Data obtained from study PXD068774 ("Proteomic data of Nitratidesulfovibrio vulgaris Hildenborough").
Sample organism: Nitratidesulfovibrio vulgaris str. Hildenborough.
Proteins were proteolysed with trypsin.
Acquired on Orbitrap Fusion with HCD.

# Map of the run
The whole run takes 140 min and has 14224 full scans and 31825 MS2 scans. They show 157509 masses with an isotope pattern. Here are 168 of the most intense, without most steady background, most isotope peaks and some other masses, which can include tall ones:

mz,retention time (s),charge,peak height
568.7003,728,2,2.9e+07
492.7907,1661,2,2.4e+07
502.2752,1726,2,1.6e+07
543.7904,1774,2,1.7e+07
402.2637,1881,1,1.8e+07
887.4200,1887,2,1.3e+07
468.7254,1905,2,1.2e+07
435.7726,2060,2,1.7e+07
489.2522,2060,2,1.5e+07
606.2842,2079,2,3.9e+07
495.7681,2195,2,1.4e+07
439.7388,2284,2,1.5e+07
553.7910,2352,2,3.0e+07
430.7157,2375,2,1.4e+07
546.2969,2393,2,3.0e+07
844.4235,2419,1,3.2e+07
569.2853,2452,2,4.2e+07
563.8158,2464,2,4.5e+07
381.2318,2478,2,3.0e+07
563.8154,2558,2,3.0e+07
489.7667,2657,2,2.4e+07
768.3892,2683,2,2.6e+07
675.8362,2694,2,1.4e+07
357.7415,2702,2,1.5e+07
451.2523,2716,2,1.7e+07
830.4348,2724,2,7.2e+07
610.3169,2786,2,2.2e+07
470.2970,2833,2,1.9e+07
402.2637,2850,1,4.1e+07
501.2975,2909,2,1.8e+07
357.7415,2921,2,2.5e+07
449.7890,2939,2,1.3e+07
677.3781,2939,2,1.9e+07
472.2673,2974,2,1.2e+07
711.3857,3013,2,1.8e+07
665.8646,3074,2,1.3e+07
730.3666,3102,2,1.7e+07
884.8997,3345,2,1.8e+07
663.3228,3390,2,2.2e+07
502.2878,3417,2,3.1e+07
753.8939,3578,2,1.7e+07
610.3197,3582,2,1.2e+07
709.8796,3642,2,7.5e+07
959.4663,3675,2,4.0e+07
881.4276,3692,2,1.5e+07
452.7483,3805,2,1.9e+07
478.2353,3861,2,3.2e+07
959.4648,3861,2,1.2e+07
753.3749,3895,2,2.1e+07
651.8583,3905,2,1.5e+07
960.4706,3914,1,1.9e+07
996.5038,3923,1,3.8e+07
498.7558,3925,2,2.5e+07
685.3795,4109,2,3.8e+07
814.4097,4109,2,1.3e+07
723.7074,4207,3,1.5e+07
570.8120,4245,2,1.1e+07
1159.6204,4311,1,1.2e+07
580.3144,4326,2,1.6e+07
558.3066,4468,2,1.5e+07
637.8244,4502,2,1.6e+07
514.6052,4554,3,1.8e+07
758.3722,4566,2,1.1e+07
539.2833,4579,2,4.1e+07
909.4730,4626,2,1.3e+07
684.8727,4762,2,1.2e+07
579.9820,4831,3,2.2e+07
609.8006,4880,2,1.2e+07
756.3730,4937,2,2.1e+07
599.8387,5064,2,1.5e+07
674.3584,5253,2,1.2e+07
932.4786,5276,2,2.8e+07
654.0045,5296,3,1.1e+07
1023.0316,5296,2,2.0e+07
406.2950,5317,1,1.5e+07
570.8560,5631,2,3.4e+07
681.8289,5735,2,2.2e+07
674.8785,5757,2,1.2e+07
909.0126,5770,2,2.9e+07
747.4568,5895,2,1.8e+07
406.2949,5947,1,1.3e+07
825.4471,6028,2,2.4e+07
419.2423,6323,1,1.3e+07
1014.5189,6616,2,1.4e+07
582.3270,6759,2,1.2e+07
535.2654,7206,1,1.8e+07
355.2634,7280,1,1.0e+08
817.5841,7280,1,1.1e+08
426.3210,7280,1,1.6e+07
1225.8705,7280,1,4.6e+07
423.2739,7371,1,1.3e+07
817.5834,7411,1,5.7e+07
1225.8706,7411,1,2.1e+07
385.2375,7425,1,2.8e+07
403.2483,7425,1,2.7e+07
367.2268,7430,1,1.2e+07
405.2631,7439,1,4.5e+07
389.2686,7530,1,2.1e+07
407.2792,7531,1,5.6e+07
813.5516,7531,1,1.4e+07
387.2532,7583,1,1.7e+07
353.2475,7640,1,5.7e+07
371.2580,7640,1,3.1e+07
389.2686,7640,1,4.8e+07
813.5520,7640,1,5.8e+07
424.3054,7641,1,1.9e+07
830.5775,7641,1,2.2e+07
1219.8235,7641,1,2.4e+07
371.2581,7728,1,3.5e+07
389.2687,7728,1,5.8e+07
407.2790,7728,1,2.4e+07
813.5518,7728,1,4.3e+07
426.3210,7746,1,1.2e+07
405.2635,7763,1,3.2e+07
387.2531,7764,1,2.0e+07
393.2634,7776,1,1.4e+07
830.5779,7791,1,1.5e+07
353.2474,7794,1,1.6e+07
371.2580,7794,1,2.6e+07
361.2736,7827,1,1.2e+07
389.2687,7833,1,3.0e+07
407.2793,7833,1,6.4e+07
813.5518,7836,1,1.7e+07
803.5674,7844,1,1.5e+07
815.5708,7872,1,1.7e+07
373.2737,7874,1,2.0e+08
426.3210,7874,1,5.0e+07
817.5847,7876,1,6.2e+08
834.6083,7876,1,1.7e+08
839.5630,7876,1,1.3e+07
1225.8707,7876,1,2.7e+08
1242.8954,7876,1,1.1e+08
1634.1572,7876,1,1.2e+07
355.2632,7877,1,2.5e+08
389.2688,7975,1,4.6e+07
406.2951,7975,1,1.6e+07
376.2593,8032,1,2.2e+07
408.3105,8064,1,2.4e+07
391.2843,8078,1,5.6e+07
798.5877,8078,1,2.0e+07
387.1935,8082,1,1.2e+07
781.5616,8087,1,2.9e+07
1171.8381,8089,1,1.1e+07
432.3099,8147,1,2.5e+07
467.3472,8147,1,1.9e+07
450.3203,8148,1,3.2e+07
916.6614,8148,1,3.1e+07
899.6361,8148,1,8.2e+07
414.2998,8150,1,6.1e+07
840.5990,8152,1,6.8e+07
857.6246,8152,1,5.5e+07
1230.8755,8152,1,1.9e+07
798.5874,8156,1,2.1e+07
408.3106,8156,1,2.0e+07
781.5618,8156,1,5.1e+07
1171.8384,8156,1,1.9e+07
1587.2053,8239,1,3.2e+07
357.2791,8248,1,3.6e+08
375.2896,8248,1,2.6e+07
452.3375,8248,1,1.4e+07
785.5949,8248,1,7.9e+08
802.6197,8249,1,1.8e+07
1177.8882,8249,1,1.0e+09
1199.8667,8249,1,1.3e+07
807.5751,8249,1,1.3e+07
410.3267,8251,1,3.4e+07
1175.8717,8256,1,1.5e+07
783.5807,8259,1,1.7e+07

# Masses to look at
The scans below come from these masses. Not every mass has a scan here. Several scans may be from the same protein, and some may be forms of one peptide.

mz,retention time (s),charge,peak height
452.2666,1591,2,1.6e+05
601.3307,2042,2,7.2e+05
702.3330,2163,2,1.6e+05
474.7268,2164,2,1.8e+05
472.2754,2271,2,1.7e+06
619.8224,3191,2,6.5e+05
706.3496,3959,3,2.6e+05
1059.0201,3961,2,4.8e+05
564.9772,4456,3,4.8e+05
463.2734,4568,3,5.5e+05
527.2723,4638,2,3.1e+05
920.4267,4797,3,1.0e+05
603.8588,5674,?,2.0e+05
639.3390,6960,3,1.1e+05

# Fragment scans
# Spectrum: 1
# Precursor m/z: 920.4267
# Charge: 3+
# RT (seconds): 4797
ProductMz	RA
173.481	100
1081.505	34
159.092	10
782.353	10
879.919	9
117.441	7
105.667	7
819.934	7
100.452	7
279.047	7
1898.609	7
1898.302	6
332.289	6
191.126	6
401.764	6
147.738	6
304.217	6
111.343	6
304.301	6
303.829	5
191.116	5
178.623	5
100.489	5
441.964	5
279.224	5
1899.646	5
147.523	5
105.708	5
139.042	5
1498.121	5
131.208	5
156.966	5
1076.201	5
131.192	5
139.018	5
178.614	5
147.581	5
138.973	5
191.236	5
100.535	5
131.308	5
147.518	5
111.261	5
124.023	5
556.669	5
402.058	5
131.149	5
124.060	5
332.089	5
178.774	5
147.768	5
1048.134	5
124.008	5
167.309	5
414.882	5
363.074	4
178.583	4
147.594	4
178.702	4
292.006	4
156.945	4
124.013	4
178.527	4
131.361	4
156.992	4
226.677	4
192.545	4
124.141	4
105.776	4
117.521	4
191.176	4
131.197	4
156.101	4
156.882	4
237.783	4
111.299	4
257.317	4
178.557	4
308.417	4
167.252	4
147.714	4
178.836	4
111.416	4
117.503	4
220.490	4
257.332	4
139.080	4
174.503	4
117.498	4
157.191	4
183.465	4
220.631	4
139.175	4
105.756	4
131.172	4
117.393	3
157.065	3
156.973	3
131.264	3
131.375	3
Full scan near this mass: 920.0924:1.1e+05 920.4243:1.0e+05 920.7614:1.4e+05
What each peak is: -
Best hit: unidentified

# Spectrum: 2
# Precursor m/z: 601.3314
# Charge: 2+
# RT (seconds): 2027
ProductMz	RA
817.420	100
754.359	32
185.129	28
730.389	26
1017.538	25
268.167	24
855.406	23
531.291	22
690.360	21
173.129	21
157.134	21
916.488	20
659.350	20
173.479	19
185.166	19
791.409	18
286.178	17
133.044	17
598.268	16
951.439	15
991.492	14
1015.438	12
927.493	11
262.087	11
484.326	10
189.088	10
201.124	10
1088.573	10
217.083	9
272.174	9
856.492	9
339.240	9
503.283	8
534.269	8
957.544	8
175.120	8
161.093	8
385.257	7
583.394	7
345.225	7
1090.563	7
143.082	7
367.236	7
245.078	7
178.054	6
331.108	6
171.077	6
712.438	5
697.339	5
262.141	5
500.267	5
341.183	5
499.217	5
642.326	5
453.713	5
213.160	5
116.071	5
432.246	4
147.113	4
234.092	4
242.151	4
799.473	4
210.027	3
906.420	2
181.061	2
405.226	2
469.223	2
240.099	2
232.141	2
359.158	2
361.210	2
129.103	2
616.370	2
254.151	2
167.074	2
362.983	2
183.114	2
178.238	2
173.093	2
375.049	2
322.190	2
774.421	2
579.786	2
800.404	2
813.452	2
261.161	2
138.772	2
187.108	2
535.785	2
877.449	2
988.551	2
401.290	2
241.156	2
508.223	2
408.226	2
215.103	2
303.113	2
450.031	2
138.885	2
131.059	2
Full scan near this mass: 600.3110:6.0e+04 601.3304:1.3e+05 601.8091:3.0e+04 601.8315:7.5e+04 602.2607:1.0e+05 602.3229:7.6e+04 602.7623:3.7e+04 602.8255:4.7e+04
What each peak is: y1 +R at 175.120, y2 +G at 232.141, y3 +L at 345.225, y5 +GE at 531.291, y6 +Q at 659.350, y7 +A at 730.389, y8 +S at 817.420, y9 +V at 916.488, y10 +T at 1017.538, y11 +A at 1088.573, b2 +IA at 185.129, b3 +T at 286.178, y6-NH3 at 642.326, y10-H2O(2+) at 500.267, y11-H2O(2+) at 535.785, b3-H2O at 268.167, b4-H2O at 367.236, a2 at 157.134
Best hit: IATVSAQGELGR - 0.99
Source protein: Ferrous iron transport protein A, putative (DVU_2572, Q728N1)
Probably co-isolated: DETGSEVVIPR (2+, m/z 601.31): b2 at 245.078, y2 at 272.174, y3 at 385.257, y4 at 484.326, y5 at 583.394, y6 at 712.438, y7 at 799.473, y8 at 856.492, y9 at 957.544

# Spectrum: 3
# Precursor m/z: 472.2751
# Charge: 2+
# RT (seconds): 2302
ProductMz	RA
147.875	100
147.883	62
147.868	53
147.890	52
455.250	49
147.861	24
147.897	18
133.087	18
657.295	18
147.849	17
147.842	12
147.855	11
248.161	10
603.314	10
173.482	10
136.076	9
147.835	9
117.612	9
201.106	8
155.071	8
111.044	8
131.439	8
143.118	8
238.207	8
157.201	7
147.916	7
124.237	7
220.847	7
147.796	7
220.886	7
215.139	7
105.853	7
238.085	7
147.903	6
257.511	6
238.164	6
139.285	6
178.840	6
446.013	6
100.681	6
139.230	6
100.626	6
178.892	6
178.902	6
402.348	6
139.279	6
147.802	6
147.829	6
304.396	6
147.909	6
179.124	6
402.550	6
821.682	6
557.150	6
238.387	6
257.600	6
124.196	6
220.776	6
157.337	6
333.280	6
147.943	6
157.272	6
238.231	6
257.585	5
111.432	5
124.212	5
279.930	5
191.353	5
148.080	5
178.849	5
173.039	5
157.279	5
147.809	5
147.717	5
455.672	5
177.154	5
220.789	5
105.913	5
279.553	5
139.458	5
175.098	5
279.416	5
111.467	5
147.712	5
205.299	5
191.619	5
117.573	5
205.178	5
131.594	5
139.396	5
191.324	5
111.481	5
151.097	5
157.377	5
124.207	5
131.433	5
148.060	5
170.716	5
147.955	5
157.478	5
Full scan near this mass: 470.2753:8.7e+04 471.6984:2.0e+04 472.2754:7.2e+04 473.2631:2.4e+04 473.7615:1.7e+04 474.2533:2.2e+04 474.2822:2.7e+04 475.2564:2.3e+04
What each peak is: -
Best hit: unidentified

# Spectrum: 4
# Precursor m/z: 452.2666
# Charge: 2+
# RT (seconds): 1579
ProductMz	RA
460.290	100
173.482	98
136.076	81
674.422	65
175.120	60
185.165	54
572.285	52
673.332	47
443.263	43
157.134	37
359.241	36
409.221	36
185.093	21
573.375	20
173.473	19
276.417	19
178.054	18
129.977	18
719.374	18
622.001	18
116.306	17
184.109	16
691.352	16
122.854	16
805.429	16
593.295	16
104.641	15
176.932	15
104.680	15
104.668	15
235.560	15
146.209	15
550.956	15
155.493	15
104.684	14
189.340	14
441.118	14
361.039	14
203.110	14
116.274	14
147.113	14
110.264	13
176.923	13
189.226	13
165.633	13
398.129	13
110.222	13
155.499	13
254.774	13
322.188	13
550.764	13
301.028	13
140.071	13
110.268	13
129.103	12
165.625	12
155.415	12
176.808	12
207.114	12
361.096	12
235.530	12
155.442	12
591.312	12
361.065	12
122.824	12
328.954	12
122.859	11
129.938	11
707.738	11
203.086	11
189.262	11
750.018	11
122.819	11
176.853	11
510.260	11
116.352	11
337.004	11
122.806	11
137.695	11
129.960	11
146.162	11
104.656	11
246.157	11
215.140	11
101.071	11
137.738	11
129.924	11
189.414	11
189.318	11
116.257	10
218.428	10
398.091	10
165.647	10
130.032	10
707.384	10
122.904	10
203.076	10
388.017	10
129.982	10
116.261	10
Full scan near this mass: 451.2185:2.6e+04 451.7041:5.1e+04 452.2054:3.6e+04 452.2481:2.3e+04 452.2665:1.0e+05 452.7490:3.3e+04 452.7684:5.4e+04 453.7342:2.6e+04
What each peak is: y1 +R at 175.120, y2 +A at 246.157, y3 +L at 359.241, y4 +T at 460.290, y5 +L at 573.375, y6 +T at 674.422, a1 at 101.071, precursor-H2O(2+) at 443.263
Best hit: QTTLTLAR - 0.99
Source protein: Sigma-54 dependent DNA-binding response regulator (DVU_3023, Q726T3)

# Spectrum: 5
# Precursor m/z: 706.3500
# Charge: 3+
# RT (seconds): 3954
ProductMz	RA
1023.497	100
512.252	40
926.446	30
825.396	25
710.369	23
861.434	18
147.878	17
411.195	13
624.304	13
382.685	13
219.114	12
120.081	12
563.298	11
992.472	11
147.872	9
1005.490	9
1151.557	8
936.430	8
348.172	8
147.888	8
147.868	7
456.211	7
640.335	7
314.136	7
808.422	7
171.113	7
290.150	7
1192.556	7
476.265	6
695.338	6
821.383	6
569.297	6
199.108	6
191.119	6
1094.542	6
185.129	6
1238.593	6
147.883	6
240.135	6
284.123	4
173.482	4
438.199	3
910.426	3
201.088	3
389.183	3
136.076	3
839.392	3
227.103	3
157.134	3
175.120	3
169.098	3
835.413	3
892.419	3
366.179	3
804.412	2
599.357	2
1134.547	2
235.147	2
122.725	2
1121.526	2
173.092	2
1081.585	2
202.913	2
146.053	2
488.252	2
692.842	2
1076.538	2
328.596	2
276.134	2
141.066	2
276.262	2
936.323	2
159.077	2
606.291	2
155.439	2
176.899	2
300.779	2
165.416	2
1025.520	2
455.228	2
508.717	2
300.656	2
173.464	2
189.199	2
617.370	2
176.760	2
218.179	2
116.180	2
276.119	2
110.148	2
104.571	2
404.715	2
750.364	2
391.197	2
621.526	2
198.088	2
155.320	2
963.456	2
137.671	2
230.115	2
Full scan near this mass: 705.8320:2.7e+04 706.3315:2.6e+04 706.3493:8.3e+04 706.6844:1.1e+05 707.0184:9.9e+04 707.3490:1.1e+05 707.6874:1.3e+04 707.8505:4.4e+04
What each peak is: y1 +R at 175.120, y4 +GMI at 476.265, y5 +S at 563.298, y6 +F at 710.369, y7 +D at 825.396, y8 +T at 926.446, y9(2+) +P at 512.252, y11 +GA at 1151.557, y12 +S at 1238.593, b2 +LA at 185.129, b6 at 569.297, b7 +A at 640.335, b9 +PA at 808.422, b13 at 1094.542, b12-H2O at 1005.490, b13-H2O at 1076.538, a2 at 157.134, int. GT-H2O at 141.066, int. GT at 159.077, int. AP at 169.098, int. PT-CO at 171.113, int. TA at 173.092, int. PT at 199.108, int. PE at 227.103, int. GTA at 230.115, int. APA at 240.135, int. PEG at 284.123, int. PTD at 314.136, int. PAASGA at 455.228, int. PEGTA at 456.211, imm. F at 120.081
Best hit: LAPEGTAPAASGAPTDFSGMIR - 0.99
Source protein: Tir chaperone family protein (DVUA0126, Q72WG3)

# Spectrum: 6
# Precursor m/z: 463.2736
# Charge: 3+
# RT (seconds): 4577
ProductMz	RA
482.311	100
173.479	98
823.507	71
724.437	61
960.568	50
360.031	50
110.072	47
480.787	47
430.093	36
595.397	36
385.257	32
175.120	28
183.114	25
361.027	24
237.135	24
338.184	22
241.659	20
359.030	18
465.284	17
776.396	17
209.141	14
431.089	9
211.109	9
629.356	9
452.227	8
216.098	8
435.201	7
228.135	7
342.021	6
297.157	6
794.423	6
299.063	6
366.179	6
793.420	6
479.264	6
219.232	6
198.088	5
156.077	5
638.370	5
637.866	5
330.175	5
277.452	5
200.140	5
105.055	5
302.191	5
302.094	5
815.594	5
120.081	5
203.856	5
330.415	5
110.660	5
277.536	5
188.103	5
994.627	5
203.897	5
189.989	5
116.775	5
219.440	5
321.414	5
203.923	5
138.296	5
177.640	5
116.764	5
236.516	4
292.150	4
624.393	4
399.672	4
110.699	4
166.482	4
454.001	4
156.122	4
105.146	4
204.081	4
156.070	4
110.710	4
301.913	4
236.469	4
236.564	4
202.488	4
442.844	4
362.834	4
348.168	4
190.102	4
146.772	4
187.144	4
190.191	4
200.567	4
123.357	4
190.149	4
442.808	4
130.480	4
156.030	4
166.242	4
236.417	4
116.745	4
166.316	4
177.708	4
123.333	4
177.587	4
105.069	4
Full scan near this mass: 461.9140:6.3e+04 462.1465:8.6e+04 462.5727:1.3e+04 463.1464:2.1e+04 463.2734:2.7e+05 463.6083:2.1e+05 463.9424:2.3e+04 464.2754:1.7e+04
What each peak is: y1 +R at 175.120, y3 +PL at 385.257, y4 +P at 482.311, y4(2+) at 241.659, y5 +L at 595.397, y6 +E at 724.437, y7 +V at 823.507, y8 +H at 960.568, y8(2+) at 480.787, y11(2+) +NTV at 637.866, b2 +LN at 228.135, b7 at 793.420, y4-NH3 at 465.284, y11-NH3(2+) at 629.356, b2-NH3 at 211.109, b7-NH3 at 776.396, a2 at 200.140, int. NT-CO at 188.103, int. NT-H2O at 198.088, int. VH-CO at 209.141, int. NT at 216.098, int. VH at 237.135, int. TVH at 338.184, int. HVE-H2O at 348.168, int. HVE at 366.179, int. NTVH at 452.227, int. HVEL at 479.264, imm. H at 110.072, y11(2+) M+1 at 638.370
Best hit: LNTVHVELPPLR - 0.99
Source protein: Sigma-54 dependent DNA-binding response regulator (DVU_3023, Q726T3)

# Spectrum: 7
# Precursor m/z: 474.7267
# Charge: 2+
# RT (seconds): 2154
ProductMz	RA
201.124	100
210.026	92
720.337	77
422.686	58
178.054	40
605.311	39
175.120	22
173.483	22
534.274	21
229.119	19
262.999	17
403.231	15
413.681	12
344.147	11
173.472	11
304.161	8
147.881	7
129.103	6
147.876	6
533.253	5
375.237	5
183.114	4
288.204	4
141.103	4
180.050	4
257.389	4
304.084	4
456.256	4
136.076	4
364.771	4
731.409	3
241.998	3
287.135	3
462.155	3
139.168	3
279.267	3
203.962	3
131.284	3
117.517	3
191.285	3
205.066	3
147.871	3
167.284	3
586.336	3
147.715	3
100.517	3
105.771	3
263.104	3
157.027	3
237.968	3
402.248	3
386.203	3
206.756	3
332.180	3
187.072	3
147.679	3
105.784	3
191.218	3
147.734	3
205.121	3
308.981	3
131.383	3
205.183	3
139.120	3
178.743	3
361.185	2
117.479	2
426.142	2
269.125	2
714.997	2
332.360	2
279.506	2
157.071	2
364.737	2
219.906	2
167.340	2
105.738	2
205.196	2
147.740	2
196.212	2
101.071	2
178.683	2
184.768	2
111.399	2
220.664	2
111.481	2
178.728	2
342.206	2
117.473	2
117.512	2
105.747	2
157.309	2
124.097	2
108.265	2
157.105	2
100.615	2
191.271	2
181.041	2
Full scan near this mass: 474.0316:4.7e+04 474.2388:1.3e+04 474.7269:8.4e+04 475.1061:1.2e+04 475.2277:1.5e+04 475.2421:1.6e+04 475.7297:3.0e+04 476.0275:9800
What each peak is: y1 +R at 175.120, y2 +E at 304.161, y3 +V at 403.231, y4 +M at 534.274, y5 +A at 605.311, y6 +D at 720.337, b2 +DL at 229.119, b3 +D at 344.147, y2-NH3 at 287.135, y3-NH3 at 386.203, a2 at 201.124
Best hit: DLDAMVER - 0.99
Source protein: Sigma-54 dependent DNA-binding response regulator (DVU_3023, Q726T3)

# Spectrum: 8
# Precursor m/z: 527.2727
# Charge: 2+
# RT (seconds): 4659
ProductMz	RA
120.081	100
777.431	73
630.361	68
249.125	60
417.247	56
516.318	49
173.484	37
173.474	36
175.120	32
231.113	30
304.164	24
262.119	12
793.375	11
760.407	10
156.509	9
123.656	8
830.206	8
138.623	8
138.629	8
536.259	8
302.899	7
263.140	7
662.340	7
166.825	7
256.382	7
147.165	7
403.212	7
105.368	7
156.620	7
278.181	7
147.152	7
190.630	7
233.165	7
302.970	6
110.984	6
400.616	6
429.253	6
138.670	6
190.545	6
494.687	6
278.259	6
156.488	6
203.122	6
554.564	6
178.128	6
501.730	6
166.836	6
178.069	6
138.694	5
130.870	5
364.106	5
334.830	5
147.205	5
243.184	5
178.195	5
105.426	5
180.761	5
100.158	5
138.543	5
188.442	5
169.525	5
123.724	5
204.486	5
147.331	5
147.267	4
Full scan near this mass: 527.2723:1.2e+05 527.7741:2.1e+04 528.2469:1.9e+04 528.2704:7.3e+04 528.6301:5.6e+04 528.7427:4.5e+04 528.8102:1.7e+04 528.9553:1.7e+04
What each peak is: y1 +R at 175.120, y2 +E at 304.164, y3 +L at 417.247, y4 +V at 516.318, y5 +N at 630.361, y6 +F at 777.431, y6-NH3 at 760.407, a2 at 249.125, int. FN at 262.119, imm. F at 120.081
Best hit: EFFNVLER - 0.99
Source protein: Sigma-54 dependent DNA-binding response regulator (DVU_3023, Q726T3)

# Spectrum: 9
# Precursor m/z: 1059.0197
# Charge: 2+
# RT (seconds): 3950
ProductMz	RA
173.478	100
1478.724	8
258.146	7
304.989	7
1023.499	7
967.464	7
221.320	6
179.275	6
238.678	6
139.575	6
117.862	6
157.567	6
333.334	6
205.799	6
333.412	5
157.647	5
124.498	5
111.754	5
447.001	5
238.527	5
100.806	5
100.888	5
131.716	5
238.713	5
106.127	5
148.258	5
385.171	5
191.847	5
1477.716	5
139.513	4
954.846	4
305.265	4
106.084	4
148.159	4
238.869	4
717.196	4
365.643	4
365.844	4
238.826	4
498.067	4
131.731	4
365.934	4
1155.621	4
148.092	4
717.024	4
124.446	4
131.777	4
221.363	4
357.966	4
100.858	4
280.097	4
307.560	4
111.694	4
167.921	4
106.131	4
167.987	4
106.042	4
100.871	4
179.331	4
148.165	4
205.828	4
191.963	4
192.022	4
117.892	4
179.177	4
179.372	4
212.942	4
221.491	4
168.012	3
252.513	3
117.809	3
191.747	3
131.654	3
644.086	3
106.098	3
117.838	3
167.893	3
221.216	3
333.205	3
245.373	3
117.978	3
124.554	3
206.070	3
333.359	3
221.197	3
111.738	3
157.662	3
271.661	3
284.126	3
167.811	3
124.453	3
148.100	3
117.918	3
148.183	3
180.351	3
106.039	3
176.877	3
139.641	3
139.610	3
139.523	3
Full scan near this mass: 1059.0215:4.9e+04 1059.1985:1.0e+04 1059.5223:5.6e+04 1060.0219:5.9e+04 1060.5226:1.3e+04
What each peak is: y15 at 1477.716, b12 at 1023.499, y15 M+1 at 1478.724
Best hit: LAPEGTAPAASGAPTDFSGMIR - 0.60
Source protein: Tir chaperone family protein (DVUA0126, Q72WG3), if the peptide is right

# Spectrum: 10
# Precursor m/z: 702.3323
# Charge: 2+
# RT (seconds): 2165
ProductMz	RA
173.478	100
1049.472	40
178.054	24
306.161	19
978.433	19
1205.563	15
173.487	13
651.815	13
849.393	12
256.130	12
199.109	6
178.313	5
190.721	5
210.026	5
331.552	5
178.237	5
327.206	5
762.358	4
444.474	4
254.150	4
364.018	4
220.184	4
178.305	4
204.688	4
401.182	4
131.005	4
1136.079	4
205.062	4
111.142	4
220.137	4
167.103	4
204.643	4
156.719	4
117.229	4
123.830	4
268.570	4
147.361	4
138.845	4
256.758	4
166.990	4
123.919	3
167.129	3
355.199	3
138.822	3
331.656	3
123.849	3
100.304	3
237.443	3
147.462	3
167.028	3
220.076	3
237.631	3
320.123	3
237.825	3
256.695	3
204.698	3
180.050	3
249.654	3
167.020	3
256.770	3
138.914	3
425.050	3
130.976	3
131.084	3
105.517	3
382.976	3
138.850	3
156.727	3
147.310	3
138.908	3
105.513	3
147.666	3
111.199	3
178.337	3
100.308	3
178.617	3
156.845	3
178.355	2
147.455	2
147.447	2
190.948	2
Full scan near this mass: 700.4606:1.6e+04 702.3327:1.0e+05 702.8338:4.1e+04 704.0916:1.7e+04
What each peak is: y2 +MR at 306.161, y6 at 762.358, y7 +S at 849.393, y8 +E at 978.433, y9 +A at 1049.472, y11 +GV at 1205.563, y12(2+) +P at 651.815, b2 +TP at 199.109, b3 +G at 256.130, b4 +V at 355.199, a4 at 327.206, int. PGV at 254.150
Best hit: TPGVAESNINDMR - 0.99
Source protein: Isochorismatase family protein (DVU_0033, Q72G28)

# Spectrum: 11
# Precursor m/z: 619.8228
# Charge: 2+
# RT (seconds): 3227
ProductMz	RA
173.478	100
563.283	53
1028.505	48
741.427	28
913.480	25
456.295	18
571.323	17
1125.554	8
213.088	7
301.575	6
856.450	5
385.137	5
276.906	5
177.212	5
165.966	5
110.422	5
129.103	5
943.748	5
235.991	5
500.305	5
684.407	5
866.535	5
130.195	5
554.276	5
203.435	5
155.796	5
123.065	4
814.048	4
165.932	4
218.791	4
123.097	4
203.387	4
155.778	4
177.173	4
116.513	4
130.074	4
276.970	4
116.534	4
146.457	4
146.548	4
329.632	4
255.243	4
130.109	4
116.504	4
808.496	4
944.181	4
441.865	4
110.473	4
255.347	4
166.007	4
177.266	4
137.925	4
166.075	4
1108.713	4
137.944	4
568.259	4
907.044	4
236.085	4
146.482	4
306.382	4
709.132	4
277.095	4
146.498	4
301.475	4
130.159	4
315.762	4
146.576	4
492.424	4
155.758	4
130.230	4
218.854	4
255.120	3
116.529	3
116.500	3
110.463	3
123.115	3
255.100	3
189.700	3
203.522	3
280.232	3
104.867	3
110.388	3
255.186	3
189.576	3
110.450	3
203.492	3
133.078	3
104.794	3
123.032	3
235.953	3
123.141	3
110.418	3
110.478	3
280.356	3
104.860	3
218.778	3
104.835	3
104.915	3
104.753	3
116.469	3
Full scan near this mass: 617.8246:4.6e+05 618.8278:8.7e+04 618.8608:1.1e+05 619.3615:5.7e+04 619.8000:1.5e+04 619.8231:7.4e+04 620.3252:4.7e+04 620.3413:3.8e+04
What each peak is: y4 at 456.295, y5 +D at 571.323, y6 +I at 684.407, y7 +G at 741.427, y8 +N[Deamidated] at 856.450, y9 +G at 913.480, y10 +D at 1028.505, y11 +P at 1125.554, y11(2+) at 563.283, y11-H2O(2+) at 554.276, int. PDGN[Deamidated] at 385.137
Best hit: LPDGN[Deamidated]GIDALPR - 0.99
Source protein: Sigma-54 dependent DNA-binding response regulator (DVU_3023, Q726T3)

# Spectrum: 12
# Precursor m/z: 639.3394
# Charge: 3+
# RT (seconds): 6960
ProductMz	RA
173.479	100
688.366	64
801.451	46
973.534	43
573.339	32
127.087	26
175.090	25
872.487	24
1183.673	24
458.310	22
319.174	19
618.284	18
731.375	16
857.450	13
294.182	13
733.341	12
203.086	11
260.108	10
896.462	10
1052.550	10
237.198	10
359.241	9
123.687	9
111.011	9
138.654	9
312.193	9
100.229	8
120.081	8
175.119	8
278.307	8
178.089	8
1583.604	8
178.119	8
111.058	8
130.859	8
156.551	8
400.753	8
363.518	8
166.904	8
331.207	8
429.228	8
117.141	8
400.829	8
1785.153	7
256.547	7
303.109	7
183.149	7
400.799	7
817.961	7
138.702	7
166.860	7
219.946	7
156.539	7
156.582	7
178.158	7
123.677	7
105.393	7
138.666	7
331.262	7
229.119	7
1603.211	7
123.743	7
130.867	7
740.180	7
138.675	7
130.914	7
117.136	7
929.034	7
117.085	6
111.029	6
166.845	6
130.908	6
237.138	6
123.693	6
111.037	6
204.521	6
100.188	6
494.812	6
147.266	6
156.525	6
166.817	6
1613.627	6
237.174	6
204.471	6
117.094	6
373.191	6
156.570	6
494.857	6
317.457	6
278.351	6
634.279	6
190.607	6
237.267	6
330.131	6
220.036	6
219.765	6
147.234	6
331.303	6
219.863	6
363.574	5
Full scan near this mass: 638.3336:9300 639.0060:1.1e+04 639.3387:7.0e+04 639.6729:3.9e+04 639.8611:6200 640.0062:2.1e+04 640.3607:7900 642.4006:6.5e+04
What each peak is: y1 +R at 175.119, y3 +LA at 359.241, y4 +V at 458.310, y5 +D at 573.339, y6 +D at 688.366, y7 +L at 801.451, y8 +A at 872.487, y9 +T at 973.534, y11 +PL at 1183.673, b2 +AM at 203.086, b3 +G at 260.108, b4 +I at 373.191, b7 +TC[Carbamidomethyl]V at 733.341, a2 at 175.090, int. PLT-H2O at 294.182, int. PLT at 312.193, int. DDV at 330.131
Best hit: AMGITC[Carbamidomethyl]VPLTALDDVLAR - 0.99
Source protein: Isochorismatase family protein (DVU_0033, Q72G28)

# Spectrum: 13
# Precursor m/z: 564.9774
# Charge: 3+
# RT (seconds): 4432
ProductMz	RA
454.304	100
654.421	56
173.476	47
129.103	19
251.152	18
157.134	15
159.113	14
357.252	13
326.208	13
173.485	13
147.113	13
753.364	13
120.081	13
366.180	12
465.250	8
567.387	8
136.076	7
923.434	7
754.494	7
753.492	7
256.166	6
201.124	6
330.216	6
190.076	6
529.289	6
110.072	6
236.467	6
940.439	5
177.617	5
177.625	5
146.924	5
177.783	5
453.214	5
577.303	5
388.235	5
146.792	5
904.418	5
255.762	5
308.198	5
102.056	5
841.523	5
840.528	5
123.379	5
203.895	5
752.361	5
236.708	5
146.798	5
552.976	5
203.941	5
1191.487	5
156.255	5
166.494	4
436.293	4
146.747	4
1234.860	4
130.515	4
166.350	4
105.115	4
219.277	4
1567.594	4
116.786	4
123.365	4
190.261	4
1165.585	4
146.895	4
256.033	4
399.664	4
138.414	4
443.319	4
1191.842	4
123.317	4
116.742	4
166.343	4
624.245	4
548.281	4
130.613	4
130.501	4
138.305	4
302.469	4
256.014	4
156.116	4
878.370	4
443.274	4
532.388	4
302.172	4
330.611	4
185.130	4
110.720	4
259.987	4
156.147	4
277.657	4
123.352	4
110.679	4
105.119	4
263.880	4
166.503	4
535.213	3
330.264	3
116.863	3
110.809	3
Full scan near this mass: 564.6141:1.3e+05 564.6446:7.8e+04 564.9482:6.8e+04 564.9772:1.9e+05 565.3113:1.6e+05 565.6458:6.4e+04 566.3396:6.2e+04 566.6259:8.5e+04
What each peak is: y1 +K at 147.113, y3 +PL at 357.252, y4 +P at 454.304, y5 +L at 567.387, y6 +S at 654.421, y7 +V at 753.492, y8 +S at 840.528, b2 +LH at 251.152, b3 +D at 366.180, b4 +V at 465.250, b7 +TEG at 752.361, b9 +TS at 940.439, y1-H2O at 129.103, y4-H2O at 436.293, b5-H2O at 548.281, int. LPP at 308.198, int. HDVT at 453.214, imm. E at 102.056, imm. H at 110.072
Best hit: LHDVTEGTSVSLPPLK - 0.99
Source protein: Sigma-54 dependent DNA-binding response regulator (DVU_3023, Q726T3)

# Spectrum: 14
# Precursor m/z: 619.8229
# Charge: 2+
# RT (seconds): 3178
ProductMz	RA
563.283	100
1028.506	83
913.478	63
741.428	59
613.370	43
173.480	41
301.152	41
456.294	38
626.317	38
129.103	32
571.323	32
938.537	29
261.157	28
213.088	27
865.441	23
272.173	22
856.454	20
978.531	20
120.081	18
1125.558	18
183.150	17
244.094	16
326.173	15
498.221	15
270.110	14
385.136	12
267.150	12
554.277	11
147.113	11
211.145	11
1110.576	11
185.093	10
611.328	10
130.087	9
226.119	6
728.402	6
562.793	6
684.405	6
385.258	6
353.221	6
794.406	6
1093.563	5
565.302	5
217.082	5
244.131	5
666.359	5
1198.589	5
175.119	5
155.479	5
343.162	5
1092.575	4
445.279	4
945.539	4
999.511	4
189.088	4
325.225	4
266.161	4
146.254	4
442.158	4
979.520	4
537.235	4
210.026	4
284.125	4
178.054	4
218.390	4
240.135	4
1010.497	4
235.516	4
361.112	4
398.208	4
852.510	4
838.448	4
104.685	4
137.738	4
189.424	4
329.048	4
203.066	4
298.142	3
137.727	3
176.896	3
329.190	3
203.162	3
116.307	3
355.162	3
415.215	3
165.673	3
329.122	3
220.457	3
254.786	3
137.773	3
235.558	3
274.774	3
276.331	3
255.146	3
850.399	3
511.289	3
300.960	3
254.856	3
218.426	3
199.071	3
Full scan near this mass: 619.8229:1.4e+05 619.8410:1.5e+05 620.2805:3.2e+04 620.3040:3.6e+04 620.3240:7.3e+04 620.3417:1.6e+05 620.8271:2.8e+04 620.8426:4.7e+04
Same precursor as scan 11. The peaks in common include scan 11's y5, y6, y7, y8, y9, y10, y11 and y11(2+).
What each peak is: y1 +R at 175.119, y2 +P at 272.173, y3 +L at 385.258, y4 +A at 456.294, y5 +D at 571.323, y6 +I at 684.405, y7 +G at 741.428, y8 +N[Deamidated] at 856.454, y9 +G at 913.478, y10 +D at 1028.506, y11 +P at 1125.558, y11(2+) at 563.283, b2 +LP at 211.145, b3 +D at 326.173, b5 +GN[Deamidated] at 498.221, y2-NH3 at 255.146, y8-H2O at 838.448, y10-H2O at 1010.497, y11-H2O(2+) at 554.277, b6-H2O at 537.235, a2 at 183.150, int. PD-CO at 185.093, int. PD at 213.088, int. PDG at 270.110, int. GN[Deamidated]GI at 343.162, int. PDGN[Deamidated] at 385.136, int. PDGN[Deamidated]G at 442.158
Best hit: LPDGN[Deamidated]GIDALPR - 0.99
Source protein: Sigma-54 dependent DNA-binding response regulator (DVU_3023, Q726T3)

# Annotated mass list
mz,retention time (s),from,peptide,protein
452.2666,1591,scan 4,QTTLTLAR,Sigma-54 dependent DNA-binding response regulator (Q726T3)
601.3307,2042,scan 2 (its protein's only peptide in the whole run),IATVSAQGELGR,"Ferrous iron transport protein A, putative (Q728N1) (rests on one peptide)"
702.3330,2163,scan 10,TPGVAESNINDMR,Isochorismatase family protein (Q72G28)
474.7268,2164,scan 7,DLDAMVER,Sigma-54 dependent DNA-binding response regulator (Q726T3)
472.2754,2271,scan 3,unassigned,-
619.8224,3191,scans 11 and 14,LPDGN[Deamidated]GIDALPR,Sigma-54 dependent DNA-binding response regulator (Q726T3)
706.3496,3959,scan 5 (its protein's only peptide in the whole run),LAPEGTAPAASGAPTDFSGMIR,Tir chaperone family protein (Q72WG3) (rests on one peptide)
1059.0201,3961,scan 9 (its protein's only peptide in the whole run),LAPEGTAPAASGAPTDFSGMIR (uncertain),"Tir chaperone family protein (Q72WG3), if the peptide is right (rests on one peptide)"
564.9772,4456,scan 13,LHDVTEGTSVSLPPLK,Sigma-54 dependent DNA-binding response regulator (Q726T3)
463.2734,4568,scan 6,LNTVHVELPPLR,Sigma-54 dependent DNA-binding response regulator (Q726T3)
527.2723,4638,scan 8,EFFNVLER,Sigma-54 dependent DNA-binding response regulator (Q726T3)
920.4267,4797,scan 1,unassigned,-
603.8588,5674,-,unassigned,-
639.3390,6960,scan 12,AMGITC[Carbamidomethyl]VPLTALDDVLAR,Isochorismatase family protein (Q72G28)

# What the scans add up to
- Scans 4, 6, 7, 8, 11, 13 and 14: 6 peptides of Sigma-54 dependent DNA-binding response regulator (DVU_3023, Q726T3). These scans cover residues 57-68, 110-117, 284-291, 302-313, 360-367 and 412-427 of its 474 residues.
- Scans 10 and 12: 2 peptides of Isochorismatase family protein (DVU_0033, Q72G28). These scans cover residues 163-193 of its 204 residues.